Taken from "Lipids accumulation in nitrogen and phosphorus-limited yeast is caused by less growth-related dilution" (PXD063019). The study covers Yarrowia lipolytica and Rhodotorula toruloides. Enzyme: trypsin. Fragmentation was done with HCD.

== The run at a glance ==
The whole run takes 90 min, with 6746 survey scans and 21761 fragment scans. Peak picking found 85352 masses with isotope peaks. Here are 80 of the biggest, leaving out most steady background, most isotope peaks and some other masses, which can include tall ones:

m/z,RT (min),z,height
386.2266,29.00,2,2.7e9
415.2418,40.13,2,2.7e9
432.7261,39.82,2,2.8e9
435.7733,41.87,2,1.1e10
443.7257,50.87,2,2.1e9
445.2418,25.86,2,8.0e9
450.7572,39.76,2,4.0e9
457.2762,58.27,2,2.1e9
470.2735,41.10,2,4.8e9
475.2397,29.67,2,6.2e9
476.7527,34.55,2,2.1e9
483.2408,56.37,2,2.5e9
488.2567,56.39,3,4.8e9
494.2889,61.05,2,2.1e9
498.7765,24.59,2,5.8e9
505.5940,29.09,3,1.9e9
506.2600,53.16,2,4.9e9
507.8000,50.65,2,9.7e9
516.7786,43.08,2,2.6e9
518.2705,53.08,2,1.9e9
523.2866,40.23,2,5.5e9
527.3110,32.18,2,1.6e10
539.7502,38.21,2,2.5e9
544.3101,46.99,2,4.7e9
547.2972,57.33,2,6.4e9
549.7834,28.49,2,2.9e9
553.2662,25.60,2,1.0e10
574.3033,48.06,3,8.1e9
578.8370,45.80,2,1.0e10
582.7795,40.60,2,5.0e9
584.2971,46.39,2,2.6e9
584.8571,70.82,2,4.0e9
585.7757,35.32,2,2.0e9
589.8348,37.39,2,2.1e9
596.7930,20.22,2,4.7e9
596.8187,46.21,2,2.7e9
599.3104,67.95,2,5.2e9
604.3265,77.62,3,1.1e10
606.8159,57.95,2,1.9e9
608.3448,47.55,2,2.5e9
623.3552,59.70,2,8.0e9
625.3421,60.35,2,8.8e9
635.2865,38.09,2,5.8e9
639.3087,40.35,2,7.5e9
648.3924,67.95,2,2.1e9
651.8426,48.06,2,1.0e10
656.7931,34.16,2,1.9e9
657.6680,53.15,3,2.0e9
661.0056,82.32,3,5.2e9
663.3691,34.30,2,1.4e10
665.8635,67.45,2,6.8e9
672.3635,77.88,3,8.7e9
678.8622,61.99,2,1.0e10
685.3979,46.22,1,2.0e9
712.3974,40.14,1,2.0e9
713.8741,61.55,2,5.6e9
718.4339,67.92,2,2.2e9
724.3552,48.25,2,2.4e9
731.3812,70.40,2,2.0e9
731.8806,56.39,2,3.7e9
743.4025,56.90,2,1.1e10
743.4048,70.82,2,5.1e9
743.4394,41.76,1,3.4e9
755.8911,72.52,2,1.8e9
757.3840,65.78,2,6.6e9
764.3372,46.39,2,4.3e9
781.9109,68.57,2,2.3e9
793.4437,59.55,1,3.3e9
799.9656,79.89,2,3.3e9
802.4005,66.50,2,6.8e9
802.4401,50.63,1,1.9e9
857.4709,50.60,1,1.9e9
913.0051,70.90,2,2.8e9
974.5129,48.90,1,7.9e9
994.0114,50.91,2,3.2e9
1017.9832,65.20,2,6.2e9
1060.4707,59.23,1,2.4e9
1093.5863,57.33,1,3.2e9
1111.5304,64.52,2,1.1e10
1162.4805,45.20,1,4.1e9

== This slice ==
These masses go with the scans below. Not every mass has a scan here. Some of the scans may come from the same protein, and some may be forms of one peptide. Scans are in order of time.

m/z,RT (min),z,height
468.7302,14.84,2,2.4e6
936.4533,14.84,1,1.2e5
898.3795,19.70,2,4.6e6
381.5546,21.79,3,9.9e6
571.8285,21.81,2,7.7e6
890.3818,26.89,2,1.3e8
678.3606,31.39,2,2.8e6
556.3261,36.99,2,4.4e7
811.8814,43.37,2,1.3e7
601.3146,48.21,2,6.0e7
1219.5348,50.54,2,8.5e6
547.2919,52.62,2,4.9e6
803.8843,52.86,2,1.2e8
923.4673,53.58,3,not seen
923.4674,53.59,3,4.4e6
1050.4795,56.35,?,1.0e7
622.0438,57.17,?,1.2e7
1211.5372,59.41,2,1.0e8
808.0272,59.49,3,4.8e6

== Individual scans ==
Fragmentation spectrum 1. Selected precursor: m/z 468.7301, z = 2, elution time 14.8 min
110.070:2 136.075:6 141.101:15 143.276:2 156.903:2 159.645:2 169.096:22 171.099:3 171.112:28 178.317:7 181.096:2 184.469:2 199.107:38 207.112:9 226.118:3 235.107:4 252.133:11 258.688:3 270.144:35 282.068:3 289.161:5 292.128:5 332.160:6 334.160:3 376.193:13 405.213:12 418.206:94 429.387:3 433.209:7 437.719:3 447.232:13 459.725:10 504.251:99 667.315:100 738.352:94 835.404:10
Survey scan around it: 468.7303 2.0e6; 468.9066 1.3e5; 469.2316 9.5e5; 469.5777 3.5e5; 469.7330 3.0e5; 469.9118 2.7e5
Identified fragments: y3 289.161 | y4 376.193 | y5 447.232 | y6 504.251 | y7 667.315 | y7^2+ 334.160 | y8 738.352 | y9 835.404 | y9^2+ 418.206 | b2 199.107 | b3 270.144 | b4 433.209 | b2-H2O 181.096 | b3-H2O 252.133 | a2 171.112 | a4 405.213 | parent-H2O^2+ 459.725 | internal PA-CO 141.101 | internal PA 169.096 | internal AY-CO 207.112 | internal AY 235.107 | internal AYG 292.128 | internal PAY 332.160 | Imm-Y 136.075
Sequences that fit: {"TPAYGASGGR": 0.99}

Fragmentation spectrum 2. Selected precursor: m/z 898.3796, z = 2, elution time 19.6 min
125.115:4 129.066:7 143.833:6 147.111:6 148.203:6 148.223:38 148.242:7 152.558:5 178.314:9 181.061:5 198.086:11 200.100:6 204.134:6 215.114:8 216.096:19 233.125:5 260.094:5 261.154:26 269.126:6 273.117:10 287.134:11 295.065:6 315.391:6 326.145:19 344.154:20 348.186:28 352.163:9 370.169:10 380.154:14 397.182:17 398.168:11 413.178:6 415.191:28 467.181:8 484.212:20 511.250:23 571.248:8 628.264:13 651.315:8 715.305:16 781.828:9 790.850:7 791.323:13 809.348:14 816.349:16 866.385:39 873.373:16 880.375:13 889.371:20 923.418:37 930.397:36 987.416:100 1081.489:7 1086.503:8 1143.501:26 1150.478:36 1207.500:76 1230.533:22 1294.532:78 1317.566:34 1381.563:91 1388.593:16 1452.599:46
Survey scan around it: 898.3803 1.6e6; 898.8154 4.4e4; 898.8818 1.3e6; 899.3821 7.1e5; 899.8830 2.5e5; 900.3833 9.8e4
Identified fragments: y1 147.111 | y2 204.134 | y3 261.154 | y4 348.186 | y5 511.250 | y7 715.305 | y8 816.349 | y9 873.373 | y10 930.397 | y11 987.416 | y12 1150.478 | y13 1207.500 | y14 1294.532 | y15 1381.563 | y16 1452.599 | b2 129.066 | b3 216.096 | b4 344.154 | b5 415.191 | b9 809.348 | y11-CH4SO 923.418 | y13-CH4SO 1143.501 | y14-CH4SO 1230.533 | y15-CH4SO 1317.566 | y16-CH4SO 1388.593 | y17-H2O^2+ 781.828 | b3-H2O 198.086 | b4-H2O 326.145 | b5-H2O 397.182 | b5-NH3 398.168 | b6-H2O 484.212 | b7-H2O 571.248 | b8-H2O 628.264 | b9-H2O 791.323 | parent-H2O^2+ 889.371 | internal QA 200.100 | internal SQA-H2O 269.126 | internal GSQ 273.117 | internal SQA 287.134
Sequences that fit: {"AGSQASSGYGGGTGM(+15.99)YSGGK": 0.99}

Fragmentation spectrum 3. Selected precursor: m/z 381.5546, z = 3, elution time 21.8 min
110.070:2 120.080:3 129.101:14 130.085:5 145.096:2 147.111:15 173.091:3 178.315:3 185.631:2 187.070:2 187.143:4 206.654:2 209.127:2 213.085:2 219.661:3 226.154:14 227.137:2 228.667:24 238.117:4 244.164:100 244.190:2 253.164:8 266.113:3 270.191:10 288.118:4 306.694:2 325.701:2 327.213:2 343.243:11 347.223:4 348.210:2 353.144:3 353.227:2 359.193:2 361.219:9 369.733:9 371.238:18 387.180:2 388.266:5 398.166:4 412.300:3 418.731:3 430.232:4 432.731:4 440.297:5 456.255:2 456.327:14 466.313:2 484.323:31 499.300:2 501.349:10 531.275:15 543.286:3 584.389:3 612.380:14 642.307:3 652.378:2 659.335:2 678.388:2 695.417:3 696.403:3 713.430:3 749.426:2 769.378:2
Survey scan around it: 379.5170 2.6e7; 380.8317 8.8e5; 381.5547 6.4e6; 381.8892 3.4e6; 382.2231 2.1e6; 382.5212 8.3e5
Identified fragments: y1 147.111 | y2 244.164 | y3 359.193 | y4 430.232 | y5 531.275 | y6 659.335 | b2 270.191 | b3 371.238 | b4 484.323 | b5 612.380 | b5^2+ 306.694 | b6 713.430 | y1-H2O 129.101 | y1-NH3 130.085 | y2-H2O 226.154 | y2-NH3 227.137 | y6-NH3 642.307 | b2-NH3 253.164 | b3-H2O 353.227 | b4-H2O 466.313 | b6-H2O 695.417 | b6-NH3 696.403 | b6-H2O^2+ 348.210 | a3 343.243 | a4 456.327 | a5 584.389 | internal TA-CO 145.096 | internal TA 173.091 | internal AD 187.070 | internal DP 213.085 | internal TAD 288.118 | internal RTIQ 499.300
Sequences that fit: {"LRTIQTADPK": 0.99}

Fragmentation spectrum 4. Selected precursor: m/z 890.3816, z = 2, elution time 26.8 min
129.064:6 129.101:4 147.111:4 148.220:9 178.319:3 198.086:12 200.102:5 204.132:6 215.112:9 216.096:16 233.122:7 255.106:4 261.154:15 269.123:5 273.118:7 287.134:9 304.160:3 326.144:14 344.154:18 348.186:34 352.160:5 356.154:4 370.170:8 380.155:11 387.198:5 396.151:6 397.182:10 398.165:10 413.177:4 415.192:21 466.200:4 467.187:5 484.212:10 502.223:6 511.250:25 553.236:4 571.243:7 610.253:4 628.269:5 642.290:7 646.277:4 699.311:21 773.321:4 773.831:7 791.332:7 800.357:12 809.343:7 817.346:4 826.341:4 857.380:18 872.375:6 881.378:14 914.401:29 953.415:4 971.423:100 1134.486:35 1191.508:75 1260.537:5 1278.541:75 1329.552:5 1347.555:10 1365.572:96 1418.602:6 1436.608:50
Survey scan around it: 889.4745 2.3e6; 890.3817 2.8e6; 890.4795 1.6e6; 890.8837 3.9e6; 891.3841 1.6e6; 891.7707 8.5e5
Against scan 2, the neutral mass is about 16.00 Da lighter. The peaks in common include that scan's b4, b5, b9, y1, y2, y3, y4 and y5. Shifted by that mass: that scan's y7 to 699.311, y8 to 800.357, y9 to 857.380, y10 to 914.401, y11 to 971.423.
Identified fragments: y1 147.111 | y2 204.132 | y3 261.154 | y4 348.186 | y5 511.250 | y6 642.290 | y7 699.311 | y8 800.357 | y9 857.380 | y10 914.401 | y11 971.423 | y12 1134.486 | y13 1191.508 | y14 1278.541 | y15 1365.572 | y16 1436.608 | b2 129.064 | b3 216.096 | b4 344.154 | b5 415.192 | b6 502.223 | b8 646.277 | b9 809.343 | y1-H2O 129.101 | y11-H2O 953.415 | y14-H2O 1260.537 | y15-H2O 1347.555 | y16-H2O 1418.602 | y17-H2O^2+ 773.831 | y18-H2O^2+ 817.346 | b3-H2O 198.086 | b4-H2O 326.144 | b5-H2O 397.182 | b5-NH3 398.165 | b6-H2O 484.212 | b7-H2O 571.243 | b8-H2O 628.269 | b9-H2O 791.332 | a5 387.198 | parent-H2O^2+ 881.378 | internal QA 200.102 | internal GSQ-H2O 255.106 | internal SQA-H2O 269.123 | internal GSQ 273.118 | internal SQA 287.134
Sequences that fit: {"AGSQASSGYGGGTGMYSGGK": 0.99}

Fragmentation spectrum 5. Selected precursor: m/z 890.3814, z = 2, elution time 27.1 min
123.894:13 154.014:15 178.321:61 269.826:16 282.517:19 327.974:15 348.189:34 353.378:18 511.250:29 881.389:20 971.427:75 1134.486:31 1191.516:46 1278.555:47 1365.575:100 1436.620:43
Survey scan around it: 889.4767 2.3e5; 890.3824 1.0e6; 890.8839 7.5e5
Same precursor as scan 4 and at about the same time. The peaks in common include that scan's y4, y5, y11, y12, y13, y14, y15 and y16.
Identified fragments: y4 348.189 | y5 511.250 | y11 971.427 | y12 1134.486 | y13 1191.516 | y14 1278.555 | y15 1365.575 | y16 1436.620 | parent-H2O^2+ 881.389
Sequences that fit: {"AGSQASSGYGGGTGMYSGGK": 0.90}

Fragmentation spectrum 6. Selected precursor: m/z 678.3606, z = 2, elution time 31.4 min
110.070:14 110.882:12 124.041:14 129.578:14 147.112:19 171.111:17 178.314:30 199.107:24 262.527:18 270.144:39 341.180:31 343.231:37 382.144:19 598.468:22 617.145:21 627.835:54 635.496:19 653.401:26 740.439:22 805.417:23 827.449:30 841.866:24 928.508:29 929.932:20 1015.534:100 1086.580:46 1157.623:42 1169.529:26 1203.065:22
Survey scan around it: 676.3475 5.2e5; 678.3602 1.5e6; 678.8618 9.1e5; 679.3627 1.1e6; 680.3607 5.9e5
Identified fragments: y1 147.112 | y3 343.231 | y6 653.401 | y7 740.439 | y8 827.449 | y9 928.508 | y10 1015.534 | y11 1086.580 | y12 1157.623 | y13^2+ 627.835 | b2 199.107 | b3 270.144 | b4 341.180 | a2 171.111
Sequences that fit: {"TPAASTSSPVNPVK": 0.99}

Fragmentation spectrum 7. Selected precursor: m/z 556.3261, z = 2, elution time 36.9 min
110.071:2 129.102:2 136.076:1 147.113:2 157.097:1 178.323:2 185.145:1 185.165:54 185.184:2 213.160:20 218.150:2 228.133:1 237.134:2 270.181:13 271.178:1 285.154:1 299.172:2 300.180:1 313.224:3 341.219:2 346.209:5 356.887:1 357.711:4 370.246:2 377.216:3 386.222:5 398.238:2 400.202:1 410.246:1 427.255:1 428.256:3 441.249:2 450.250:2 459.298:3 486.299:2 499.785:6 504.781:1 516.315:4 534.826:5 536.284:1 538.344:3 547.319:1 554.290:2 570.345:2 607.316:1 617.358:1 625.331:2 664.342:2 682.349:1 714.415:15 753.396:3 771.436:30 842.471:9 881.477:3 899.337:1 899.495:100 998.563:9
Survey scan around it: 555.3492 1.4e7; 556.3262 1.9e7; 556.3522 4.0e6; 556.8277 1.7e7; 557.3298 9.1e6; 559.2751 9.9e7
Identified fragments: y1 147.113 | y2 218.150 | y4 346.209 | y5 459.298 | y6 516.315 | y7 617.358 | y8 714.415 | y8^2+ 357.711 | y9 771.436 | y9^2+ 386.222 | y10 842.471 | y11 899.495 | y11^2+ 450.250 | y12 998.563 | y12^2+ 499.785 | b2 213.160 | b3 270.181 | b4 341.219 | b5 398.238 | y1-H2O 129.102 | y3-H2O 271.178 | y7-H2O^2+ 300.180 | y9-H2O^2+ 377.216 | y11-H2O 881.477 | y11-H2O^2+ 441.249 | a2 185.165 | a4 313.224 | a5 370.246 | parent-H2O^2+ 547.319 | internal VG 157.097 | internal VGA 228.133 | internal VGAG 285.154 | internal GLGA 299.172
Sequences that fit: {"IVGAGPTGLGAAK": 0.99}

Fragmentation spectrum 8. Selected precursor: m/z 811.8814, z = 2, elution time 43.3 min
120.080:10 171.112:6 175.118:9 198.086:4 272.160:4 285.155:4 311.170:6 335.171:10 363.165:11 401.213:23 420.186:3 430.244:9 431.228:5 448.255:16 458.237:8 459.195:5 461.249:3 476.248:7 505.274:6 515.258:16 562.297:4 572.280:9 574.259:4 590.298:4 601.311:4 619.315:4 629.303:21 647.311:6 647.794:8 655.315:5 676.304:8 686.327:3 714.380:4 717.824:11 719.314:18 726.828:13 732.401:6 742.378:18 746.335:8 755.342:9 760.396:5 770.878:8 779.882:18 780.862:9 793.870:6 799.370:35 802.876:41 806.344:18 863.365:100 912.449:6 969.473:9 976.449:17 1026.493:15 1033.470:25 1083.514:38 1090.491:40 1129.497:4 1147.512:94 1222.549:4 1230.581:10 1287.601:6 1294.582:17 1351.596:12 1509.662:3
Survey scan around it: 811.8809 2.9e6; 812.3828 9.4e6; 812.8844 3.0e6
Identified fragments: y1 175.118 | y3 401.213 | y4 515.258 | y6 719.314 | y7 806.344 | y8 863.365 | y9 976.449 | y10 1033.470 | y11 1090.491 | y12 1147.512 | y12^2+ 574.259 | y13 1294.582 | y13^2+ 647.794 | y14 1351.596 | y14^2+ 676.304 | y15^2+ 726.828 | y16 1509.662 | y16^2+ 755.342 | b2 171.112 | b3 272.160 | b5 476.248 | b8 647.311 | b9 760.396 | b14 1222.549 | y6-CH4SO 655.315 | y8-CH4SO 799.370 | y9-CH4SO 912.449 | y10-CH4SO 969.473 | y11-CH4SO 1026.493 | y12-CH4SO 1083.514 | y12-H2O 1129.497 | y13-CH4SO 1230.581 | y14-CH4SO 1287.601 | y15-H2O^2+ 717.824 | y16-H2O^2+ 746.335 | b4-H2O 311.170 | b5-H2O 458.237 | b7-H2O 572.280 | b8-H2O 629.303 | b9-H2O 742.378 | a5 448.255 | a8 619.315 | a9 732.401 | parent-CH4SO^2+ 779.882 | parent-H2O^2+ 802.876 | internal GGGI 285.155 | internal GTGF 363.165 | Imm-F 120.080
Sequences that fit: {"IGTGFGGGIGSGM(+15.99)NPER": 0.99}

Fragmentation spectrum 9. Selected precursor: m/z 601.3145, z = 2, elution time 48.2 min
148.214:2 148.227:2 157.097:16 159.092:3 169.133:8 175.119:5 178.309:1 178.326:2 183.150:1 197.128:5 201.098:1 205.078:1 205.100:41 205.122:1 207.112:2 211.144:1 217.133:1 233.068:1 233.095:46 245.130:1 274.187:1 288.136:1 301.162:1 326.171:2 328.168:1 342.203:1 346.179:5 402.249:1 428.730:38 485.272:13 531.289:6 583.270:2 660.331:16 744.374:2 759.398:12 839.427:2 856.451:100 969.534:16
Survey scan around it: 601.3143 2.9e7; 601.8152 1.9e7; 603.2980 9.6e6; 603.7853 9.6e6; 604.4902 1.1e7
Identified fragments: y1 175.119 | y2 274.187 | y3 402.249 | y4 531.289 | y5 660.331 | y6 759.398 | y7 856.451 | y7^2+ 428.730 | y8 969.534 | y8^2+ 485.272 | b2 233.095 | b3 346.179 | y7-NH3 839.427 | b3-H2O 328.168 | a2 205.100 | internal PV-CO 169.133 | internal LP-CO 183.150 | internal PV 197.128 | internal LP 211.144 | internal ML 245.130 | internal PVE 326.171 | internal PVEEQ 583.270
Sequences that fit: {"TMLPVEEQVR": 0.99}

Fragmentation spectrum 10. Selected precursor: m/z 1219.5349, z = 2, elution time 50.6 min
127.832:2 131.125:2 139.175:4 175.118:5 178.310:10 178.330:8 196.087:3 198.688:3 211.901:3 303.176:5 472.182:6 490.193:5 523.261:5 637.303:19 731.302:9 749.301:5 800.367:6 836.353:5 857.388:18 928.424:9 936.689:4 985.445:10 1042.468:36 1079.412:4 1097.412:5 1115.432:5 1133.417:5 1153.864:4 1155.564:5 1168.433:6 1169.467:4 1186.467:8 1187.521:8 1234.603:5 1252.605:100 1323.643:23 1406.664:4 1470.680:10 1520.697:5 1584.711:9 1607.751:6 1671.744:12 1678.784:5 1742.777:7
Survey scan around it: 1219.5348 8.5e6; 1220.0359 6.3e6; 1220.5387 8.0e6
Identified fragments: y1 175.118 | y3 303.176 | y5 523.261 | y7 637.303 | y8 800.367 | y9 857.388 | y10 928.424 | y11 985.445 | y12 1042.468 | y13 1155.564 | y14 1252.605 | y15 1323.643 | y16 1470.680 | y17 1584.711 | y18 1671.744 | y19 1742.777 | b11 1115.432 | b12 1186.467 | y18-CH4SO 1607.751 | y19-CH4SO 1678.784 | b5-H2O 490.193 | b8-H2O 749.301 | b11-H2O 1097.412
Sequences that fit: {"EGSSFSTASNM(+15.99)APLGGAGYGGGYGAR": 0.99}

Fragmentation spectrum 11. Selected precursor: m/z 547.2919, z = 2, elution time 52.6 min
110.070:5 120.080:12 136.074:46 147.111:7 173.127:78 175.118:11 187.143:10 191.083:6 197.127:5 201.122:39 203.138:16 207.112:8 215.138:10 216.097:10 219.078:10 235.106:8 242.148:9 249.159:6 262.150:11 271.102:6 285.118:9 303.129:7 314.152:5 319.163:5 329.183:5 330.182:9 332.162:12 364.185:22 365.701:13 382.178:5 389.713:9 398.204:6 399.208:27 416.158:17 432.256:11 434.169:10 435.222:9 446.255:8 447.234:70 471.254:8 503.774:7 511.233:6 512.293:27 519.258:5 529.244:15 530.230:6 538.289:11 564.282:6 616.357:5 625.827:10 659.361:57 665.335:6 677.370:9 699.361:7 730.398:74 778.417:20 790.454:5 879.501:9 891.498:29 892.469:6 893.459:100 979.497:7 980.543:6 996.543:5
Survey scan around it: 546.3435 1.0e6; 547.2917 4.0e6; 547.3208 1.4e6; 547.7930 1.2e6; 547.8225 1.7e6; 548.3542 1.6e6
Identified fragments: y1 175.118 | y2 262.150 | y3 399.208 | y4 512.293 | y5 659.361 | y5^2+ 330.182 | y6 730.398 | y6^2+ 365.701 | y7 893.459 | y7^2+ 447.234 | y8^2+ 503.774 | b2 201.122 | b3 364.185 | b4 435.222 | y3-NH3 382.178 | b5-H2O 564.282 | b6-H2O 677.370 | a2 173.127 | parent-H2O^2+ 538.289 | internal YA-CO 207.112 | internal YA 235.106 | Imm-H 110.070 | Imm-F 120.080 | Imm-Y 136.074
Sequences that fit: {"SLYAFLHSR": 0.99}

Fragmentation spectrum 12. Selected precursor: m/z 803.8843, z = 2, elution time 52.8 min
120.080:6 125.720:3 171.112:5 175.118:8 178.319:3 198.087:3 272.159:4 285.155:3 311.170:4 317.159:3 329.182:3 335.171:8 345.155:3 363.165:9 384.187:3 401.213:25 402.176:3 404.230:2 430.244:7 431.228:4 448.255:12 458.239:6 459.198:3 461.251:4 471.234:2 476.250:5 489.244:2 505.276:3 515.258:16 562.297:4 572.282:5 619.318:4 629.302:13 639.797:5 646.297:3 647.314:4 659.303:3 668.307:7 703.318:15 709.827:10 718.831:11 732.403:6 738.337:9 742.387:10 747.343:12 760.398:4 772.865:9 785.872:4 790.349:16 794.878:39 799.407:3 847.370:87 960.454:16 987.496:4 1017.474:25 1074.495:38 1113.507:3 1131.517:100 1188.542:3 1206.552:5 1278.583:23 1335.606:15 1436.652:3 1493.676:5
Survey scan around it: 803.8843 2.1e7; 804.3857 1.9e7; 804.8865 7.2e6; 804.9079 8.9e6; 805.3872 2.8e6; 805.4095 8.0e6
Compared with scan 8, this peptide measures about 15.99 Da lighter. Shared peaks include that scan's b2, b3, b5, b8, b9, y1, y3 and y4. Moved by the same mass: scan 8's b14 to 1206.552, y6 to 703.318, y7 to 790.349, y8 to 847.370, y9 to 960.454.
Identified fragments: y1 175.118 | y3 401.213 | y4 515.258 | y5 646.297 | y6 703.318 | y7 790.349 | y8 847.370 | y9 960.454 | y10 1017.474 | y11 1074.495 | y12 1131.517 | y13 1278.583 | y13^2+ 639.797 | y14 1335.606 | y14^2+ 668.307 | y15 1436.652 | y15^2+ 718.831 | y16 1493.676 | y16^2+ 747.343 | b2 171.112 | b3 272.159 | b4 329.182 | b5 476.250 | b8 647.314 | b9 760.398 | b14 1206.552 | y3-NH3 384.187 | y12-H2O 1113.507 | y14-H2O^2+ 659.303 | y15-H2O^2+ 709.827 | y16-H2O^2+ 738.337 | b4-H2O 311.170 | b5-H2O 458.239 | b7-H2O 572.282 | b8-H2O 629.302 | b9-H2O 742.387 | b10-H2O 799.407 | b14-H2O 1188.542 | a5 448.255 | a8 619.318 | a9 732.403 | parent-H2O^2+ 794.878 | internal GGGI 285.155 | internal GTGF 363.165 | Imm-F 120.080
Sequences that fit: {"IGTGFGGGIGSGMNPER": 0.99}

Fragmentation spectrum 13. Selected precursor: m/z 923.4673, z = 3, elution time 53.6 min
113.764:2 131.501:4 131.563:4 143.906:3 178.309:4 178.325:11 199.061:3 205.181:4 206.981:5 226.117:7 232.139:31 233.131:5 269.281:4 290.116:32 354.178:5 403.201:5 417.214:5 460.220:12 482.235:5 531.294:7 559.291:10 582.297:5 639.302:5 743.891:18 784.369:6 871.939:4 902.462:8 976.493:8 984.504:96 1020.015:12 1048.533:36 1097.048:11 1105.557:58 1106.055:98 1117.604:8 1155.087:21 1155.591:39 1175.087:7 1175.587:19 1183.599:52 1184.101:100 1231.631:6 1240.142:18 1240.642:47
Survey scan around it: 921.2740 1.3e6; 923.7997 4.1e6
Identified fragments: y2 232.139 | y14^2+ 743.891 | y16^2+ 871.939 | y18^2+ 984.504 | y19^2+ 1020.015 | y20^2+ 1048.533 | y21^2+ 1105.557 | y22^2+ 1155.087 | y23^2+ 1183.599 | y24^2+ 1240.142 | b3 290.116 | b4 403.201 | b5 460.220 | b6 559.291 | y21-NH3^2+ 1097.048 | y23-NH3^2+ 1175.087 | y24-NH3^2+ 1231.631 | b3-CH4SO 226.117 | b9-NH3 784.369 | a6 531.294 | internal PQQ 354.178 | internal M(+15.99)LGV 417.214 | internal PQQQ 482.235 | y21^2+ isotope 1106.055 | y22^2+ isotope 1155.591 | y23-NH3^2+ isotope 1175.587 | y23^2+ isotope 1184.101 | y24^2+ isotope 1240.642
Sequences that fit: {"AAM(+15.99)LGVNGAPQQQPQVATGVSFRPDGR": 0.90}

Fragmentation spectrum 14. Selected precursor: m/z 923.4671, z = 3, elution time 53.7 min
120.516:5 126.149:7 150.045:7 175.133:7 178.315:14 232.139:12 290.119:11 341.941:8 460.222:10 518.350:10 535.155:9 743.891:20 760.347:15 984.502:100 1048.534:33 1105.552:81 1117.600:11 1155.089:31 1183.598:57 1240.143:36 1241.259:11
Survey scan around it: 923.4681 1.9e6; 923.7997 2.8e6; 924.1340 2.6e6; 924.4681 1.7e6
Same precursor as scan 13 and at about the same time. Recurring here: scan 13's y2, y14^2+, y18^2+, y20^2+, y21^2+, y22^2+, y23^2+ and y24^2+.
Identified fragments: y2 232.139 | y14^2+ 743.891 | y18^2+ 984.502 | y20^2+ 1048.534 | y21^2+ 1105.552 | y22^2+ 1155.089 | y23^2+ 1183.598 | y24^2+ 1240.143 | b3 290.119 | b5 460.222
Sequences that fit: {"AAM(+15.99)LGVNGAPQQQPQVATGVSFRPDGR": 0.90}

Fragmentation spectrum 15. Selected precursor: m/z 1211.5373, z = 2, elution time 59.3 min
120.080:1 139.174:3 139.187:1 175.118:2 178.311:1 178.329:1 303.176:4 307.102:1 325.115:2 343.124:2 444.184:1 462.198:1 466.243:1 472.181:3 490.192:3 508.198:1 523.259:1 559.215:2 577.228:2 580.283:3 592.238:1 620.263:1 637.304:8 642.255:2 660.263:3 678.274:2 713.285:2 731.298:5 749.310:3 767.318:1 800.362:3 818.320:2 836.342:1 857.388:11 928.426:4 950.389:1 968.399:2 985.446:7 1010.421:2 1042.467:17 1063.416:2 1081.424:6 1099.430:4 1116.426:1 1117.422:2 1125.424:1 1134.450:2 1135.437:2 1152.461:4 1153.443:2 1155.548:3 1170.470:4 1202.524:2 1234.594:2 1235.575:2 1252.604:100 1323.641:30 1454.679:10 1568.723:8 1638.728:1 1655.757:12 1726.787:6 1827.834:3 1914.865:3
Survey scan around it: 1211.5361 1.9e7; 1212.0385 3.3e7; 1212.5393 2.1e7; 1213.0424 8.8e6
Relative to scan 10, the neutral mass is about 16.00 Da lighter. Recurring here: scan 10's y8, y9, y10, y11, y12, y13, y14 and y15. Shifted by that mass: that scan's b11 to 1099.430, b12 to 1170.470, y16 to 1454.679, y17 to 1568.723, y18 to 1655.757.
Identified fragments: y1 175.118 | y3 303.176 | y4 466.243 | y5 523.259 | y6 580.283 | y7 637.304 | y8 800.362 | y9 857.388 | y10 928.426 | y11 985.446 | y12 1042.467 | y13 1155.548 | y14 1252.604 | y15 1323.641 | y16 1454.679 | y17 1568.723 | y18 1655.757 | y19 1726.787 | y20 1827.834 | y21 1914.865 | b5 508.198 | b8 767.318 | b10 968.399 | b11 1099.430 | b12 1170.470 | y14-NH3 1235.575 | y18-NH3 1638.728 | b4-H2O 343.124 | b5-H2O 490.192 | b6-H2O 577.228 | b7-H2O 678.274 | b8-H2O 749.310 | b9-H2O 836.342 | b10-H2O 950.389 | b11-H2O 1081.424 | b12-H2O 1152.461 | b12-NH3 1153.443 | parent-H2O^2+ 1202.524 | Imm-F 120.080
Sequences that fit: {"EGSSFSTASNMAPLGGAGYGGGYGAR": 0.99}

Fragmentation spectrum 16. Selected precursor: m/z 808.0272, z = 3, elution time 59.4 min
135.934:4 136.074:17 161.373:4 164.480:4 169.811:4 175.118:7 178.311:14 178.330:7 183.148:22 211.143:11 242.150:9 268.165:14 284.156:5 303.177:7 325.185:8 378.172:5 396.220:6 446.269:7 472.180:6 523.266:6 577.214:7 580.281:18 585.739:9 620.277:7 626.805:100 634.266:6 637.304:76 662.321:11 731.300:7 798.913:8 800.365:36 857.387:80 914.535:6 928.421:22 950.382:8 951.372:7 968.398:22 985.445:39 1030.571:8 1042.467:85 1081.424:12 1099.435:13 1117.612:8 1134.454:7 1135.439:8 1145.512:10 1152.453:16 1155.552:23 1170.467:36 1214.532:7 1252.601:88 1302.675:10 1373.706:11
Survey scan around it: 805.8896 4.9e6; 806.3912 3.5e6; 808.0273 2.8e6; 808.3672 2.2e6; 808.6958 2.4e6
Same neutral mass as scan 15, in a different charge state and at about the same time. The peaks in common include that scan's y7, y8, y9, y10, y11, y12, y13 and y14.
Identified fragments: y1 175.118 | y3 303.177 | y5 523.266 | y6 580.281 | y7 637.304 | y8 800.365 | y9 857.387 | y10 928.421 | y11 985.445 | y12 1042.467 | y13 1155.552 | y14 1252.601 | y14^2+ 626.805 | y15^2+ 662.321 | b10 968.398 | b11 1099.435 | b12 1170.467 | y7-NH3 620.277 | b10-H2O 950.382 | b10-NH3 951.372 | b11-H2O 1081.424 | b12-H2O 1152.453 | internal PL-CO 183.148 | internal PL 211.143 | internal PLG 268.165 | internal PLGG 325.185 | internal PLGGA 396.220 | Imm-Y 136.074
Sequences that fit: {"EGSSFSTASNMAPLGGAGYGGGYGAR": 0.99}

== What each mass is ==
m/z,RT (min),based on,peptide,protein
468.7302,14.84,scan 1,TPAYGASGGR,Transcription elongation factor SPT5 (A0A0K3CCG1)
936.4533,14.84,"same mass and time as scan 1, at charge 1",TPAYGASGGR,Transcription elongation factor SPT5 (A0A0K3CCG1)
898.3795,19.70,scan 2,AGSQASSGYGGGTGM(+15.99)YSGGK,Transcription elongation factor SPT5 (A0A0K3CCG1)
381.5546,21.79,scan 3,LRTIQTADPK,Amine oxidase domain-containing protein (A0A2T0A0I1)
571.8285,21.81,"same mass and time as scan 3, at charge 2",LRTIQTADPK,Amine oxidase domain-containing protein (A0A2T0A0I1)
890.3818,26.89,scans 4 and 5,AGSQASSGYGGGTGMYSGGK,Transcription elongation factor SPT5 (A0A0K3CCG1)
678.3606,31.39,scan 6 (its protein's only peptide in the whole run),TPAASTSSPVNPVK,FGENESH: predicted gene_2.196 protein (A0A0K3CDA8) (rests on one peptide)
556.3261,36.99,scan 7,IVGAGPTGLGAAK,Amine oxidase domain-containing protein (A0A2T0A0I1)
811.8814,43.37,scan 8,IGTGFGGGIGSGM(+15.99)NPER,Transcription elongation factor SPT5 (A0A0K3CCG1)
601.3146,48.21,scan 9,TMLPVEEQVR,Amine oxidase domain-containing protein (A0A2T0A0I1)
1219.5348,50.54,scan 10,EGSSFSTASNM(+15.99)APLGGAGYGGGYGAR,Transcription elongation factor SPT5 (A0A0K3CCG1)
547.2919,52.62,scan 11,SLYAFLHSR,Transcription elongation factor SPT5 (A0A0K3CCG1)
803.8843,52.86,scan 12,IGTGFGGGIGSGMNPER,Transcription elongation factor SPT5 (A0A0K3CCG1)
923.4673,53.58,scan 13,AAM(+15.99)LGVNGAPQQQPQVATGVSFRPDGR,Transcription elongation factor SPT5 (A0A0K3CCG1)
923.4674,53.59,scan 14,AAM(+15.99)LGVNGAPQQQPQVATGVSFRPDGR,Transcription elongation factor SPT5 (A0A0K3CCG1)
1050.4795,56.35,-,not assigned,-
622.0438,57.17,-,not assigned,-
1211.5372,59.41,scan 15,EGSSFSTASNMAPLGGAGYGGGYGAR,Transcription elongation factor SPT5 (A0A0K3CCG1)
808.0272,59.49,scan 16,EGSSFSTASNMAPLGGAGYGGGYGAR,Transcription elongation factor SPT5 (A0A0K3CCG1)

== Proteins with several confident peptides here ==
- Scans 1, 2, 4, 5, 8, 10, 11, 12, 13, 14, 15 and 16: 6 peptides of Transcription elongation factor SPT5 (FGENESH: predicted gene_1.697, A0A0K3CCG1). These scans cover residues 704-712, 740-783, 862-907 and 1043-1052 of its 1315 residues.
- Scans 3, 7 and 9: 3 peptides of Amine oxidase domain-containing protein (AAT19DRAFT_10370, A0A2T0A0I1). These scans cover residues 14-26, 113-122 and 347-356 of its 502 residues.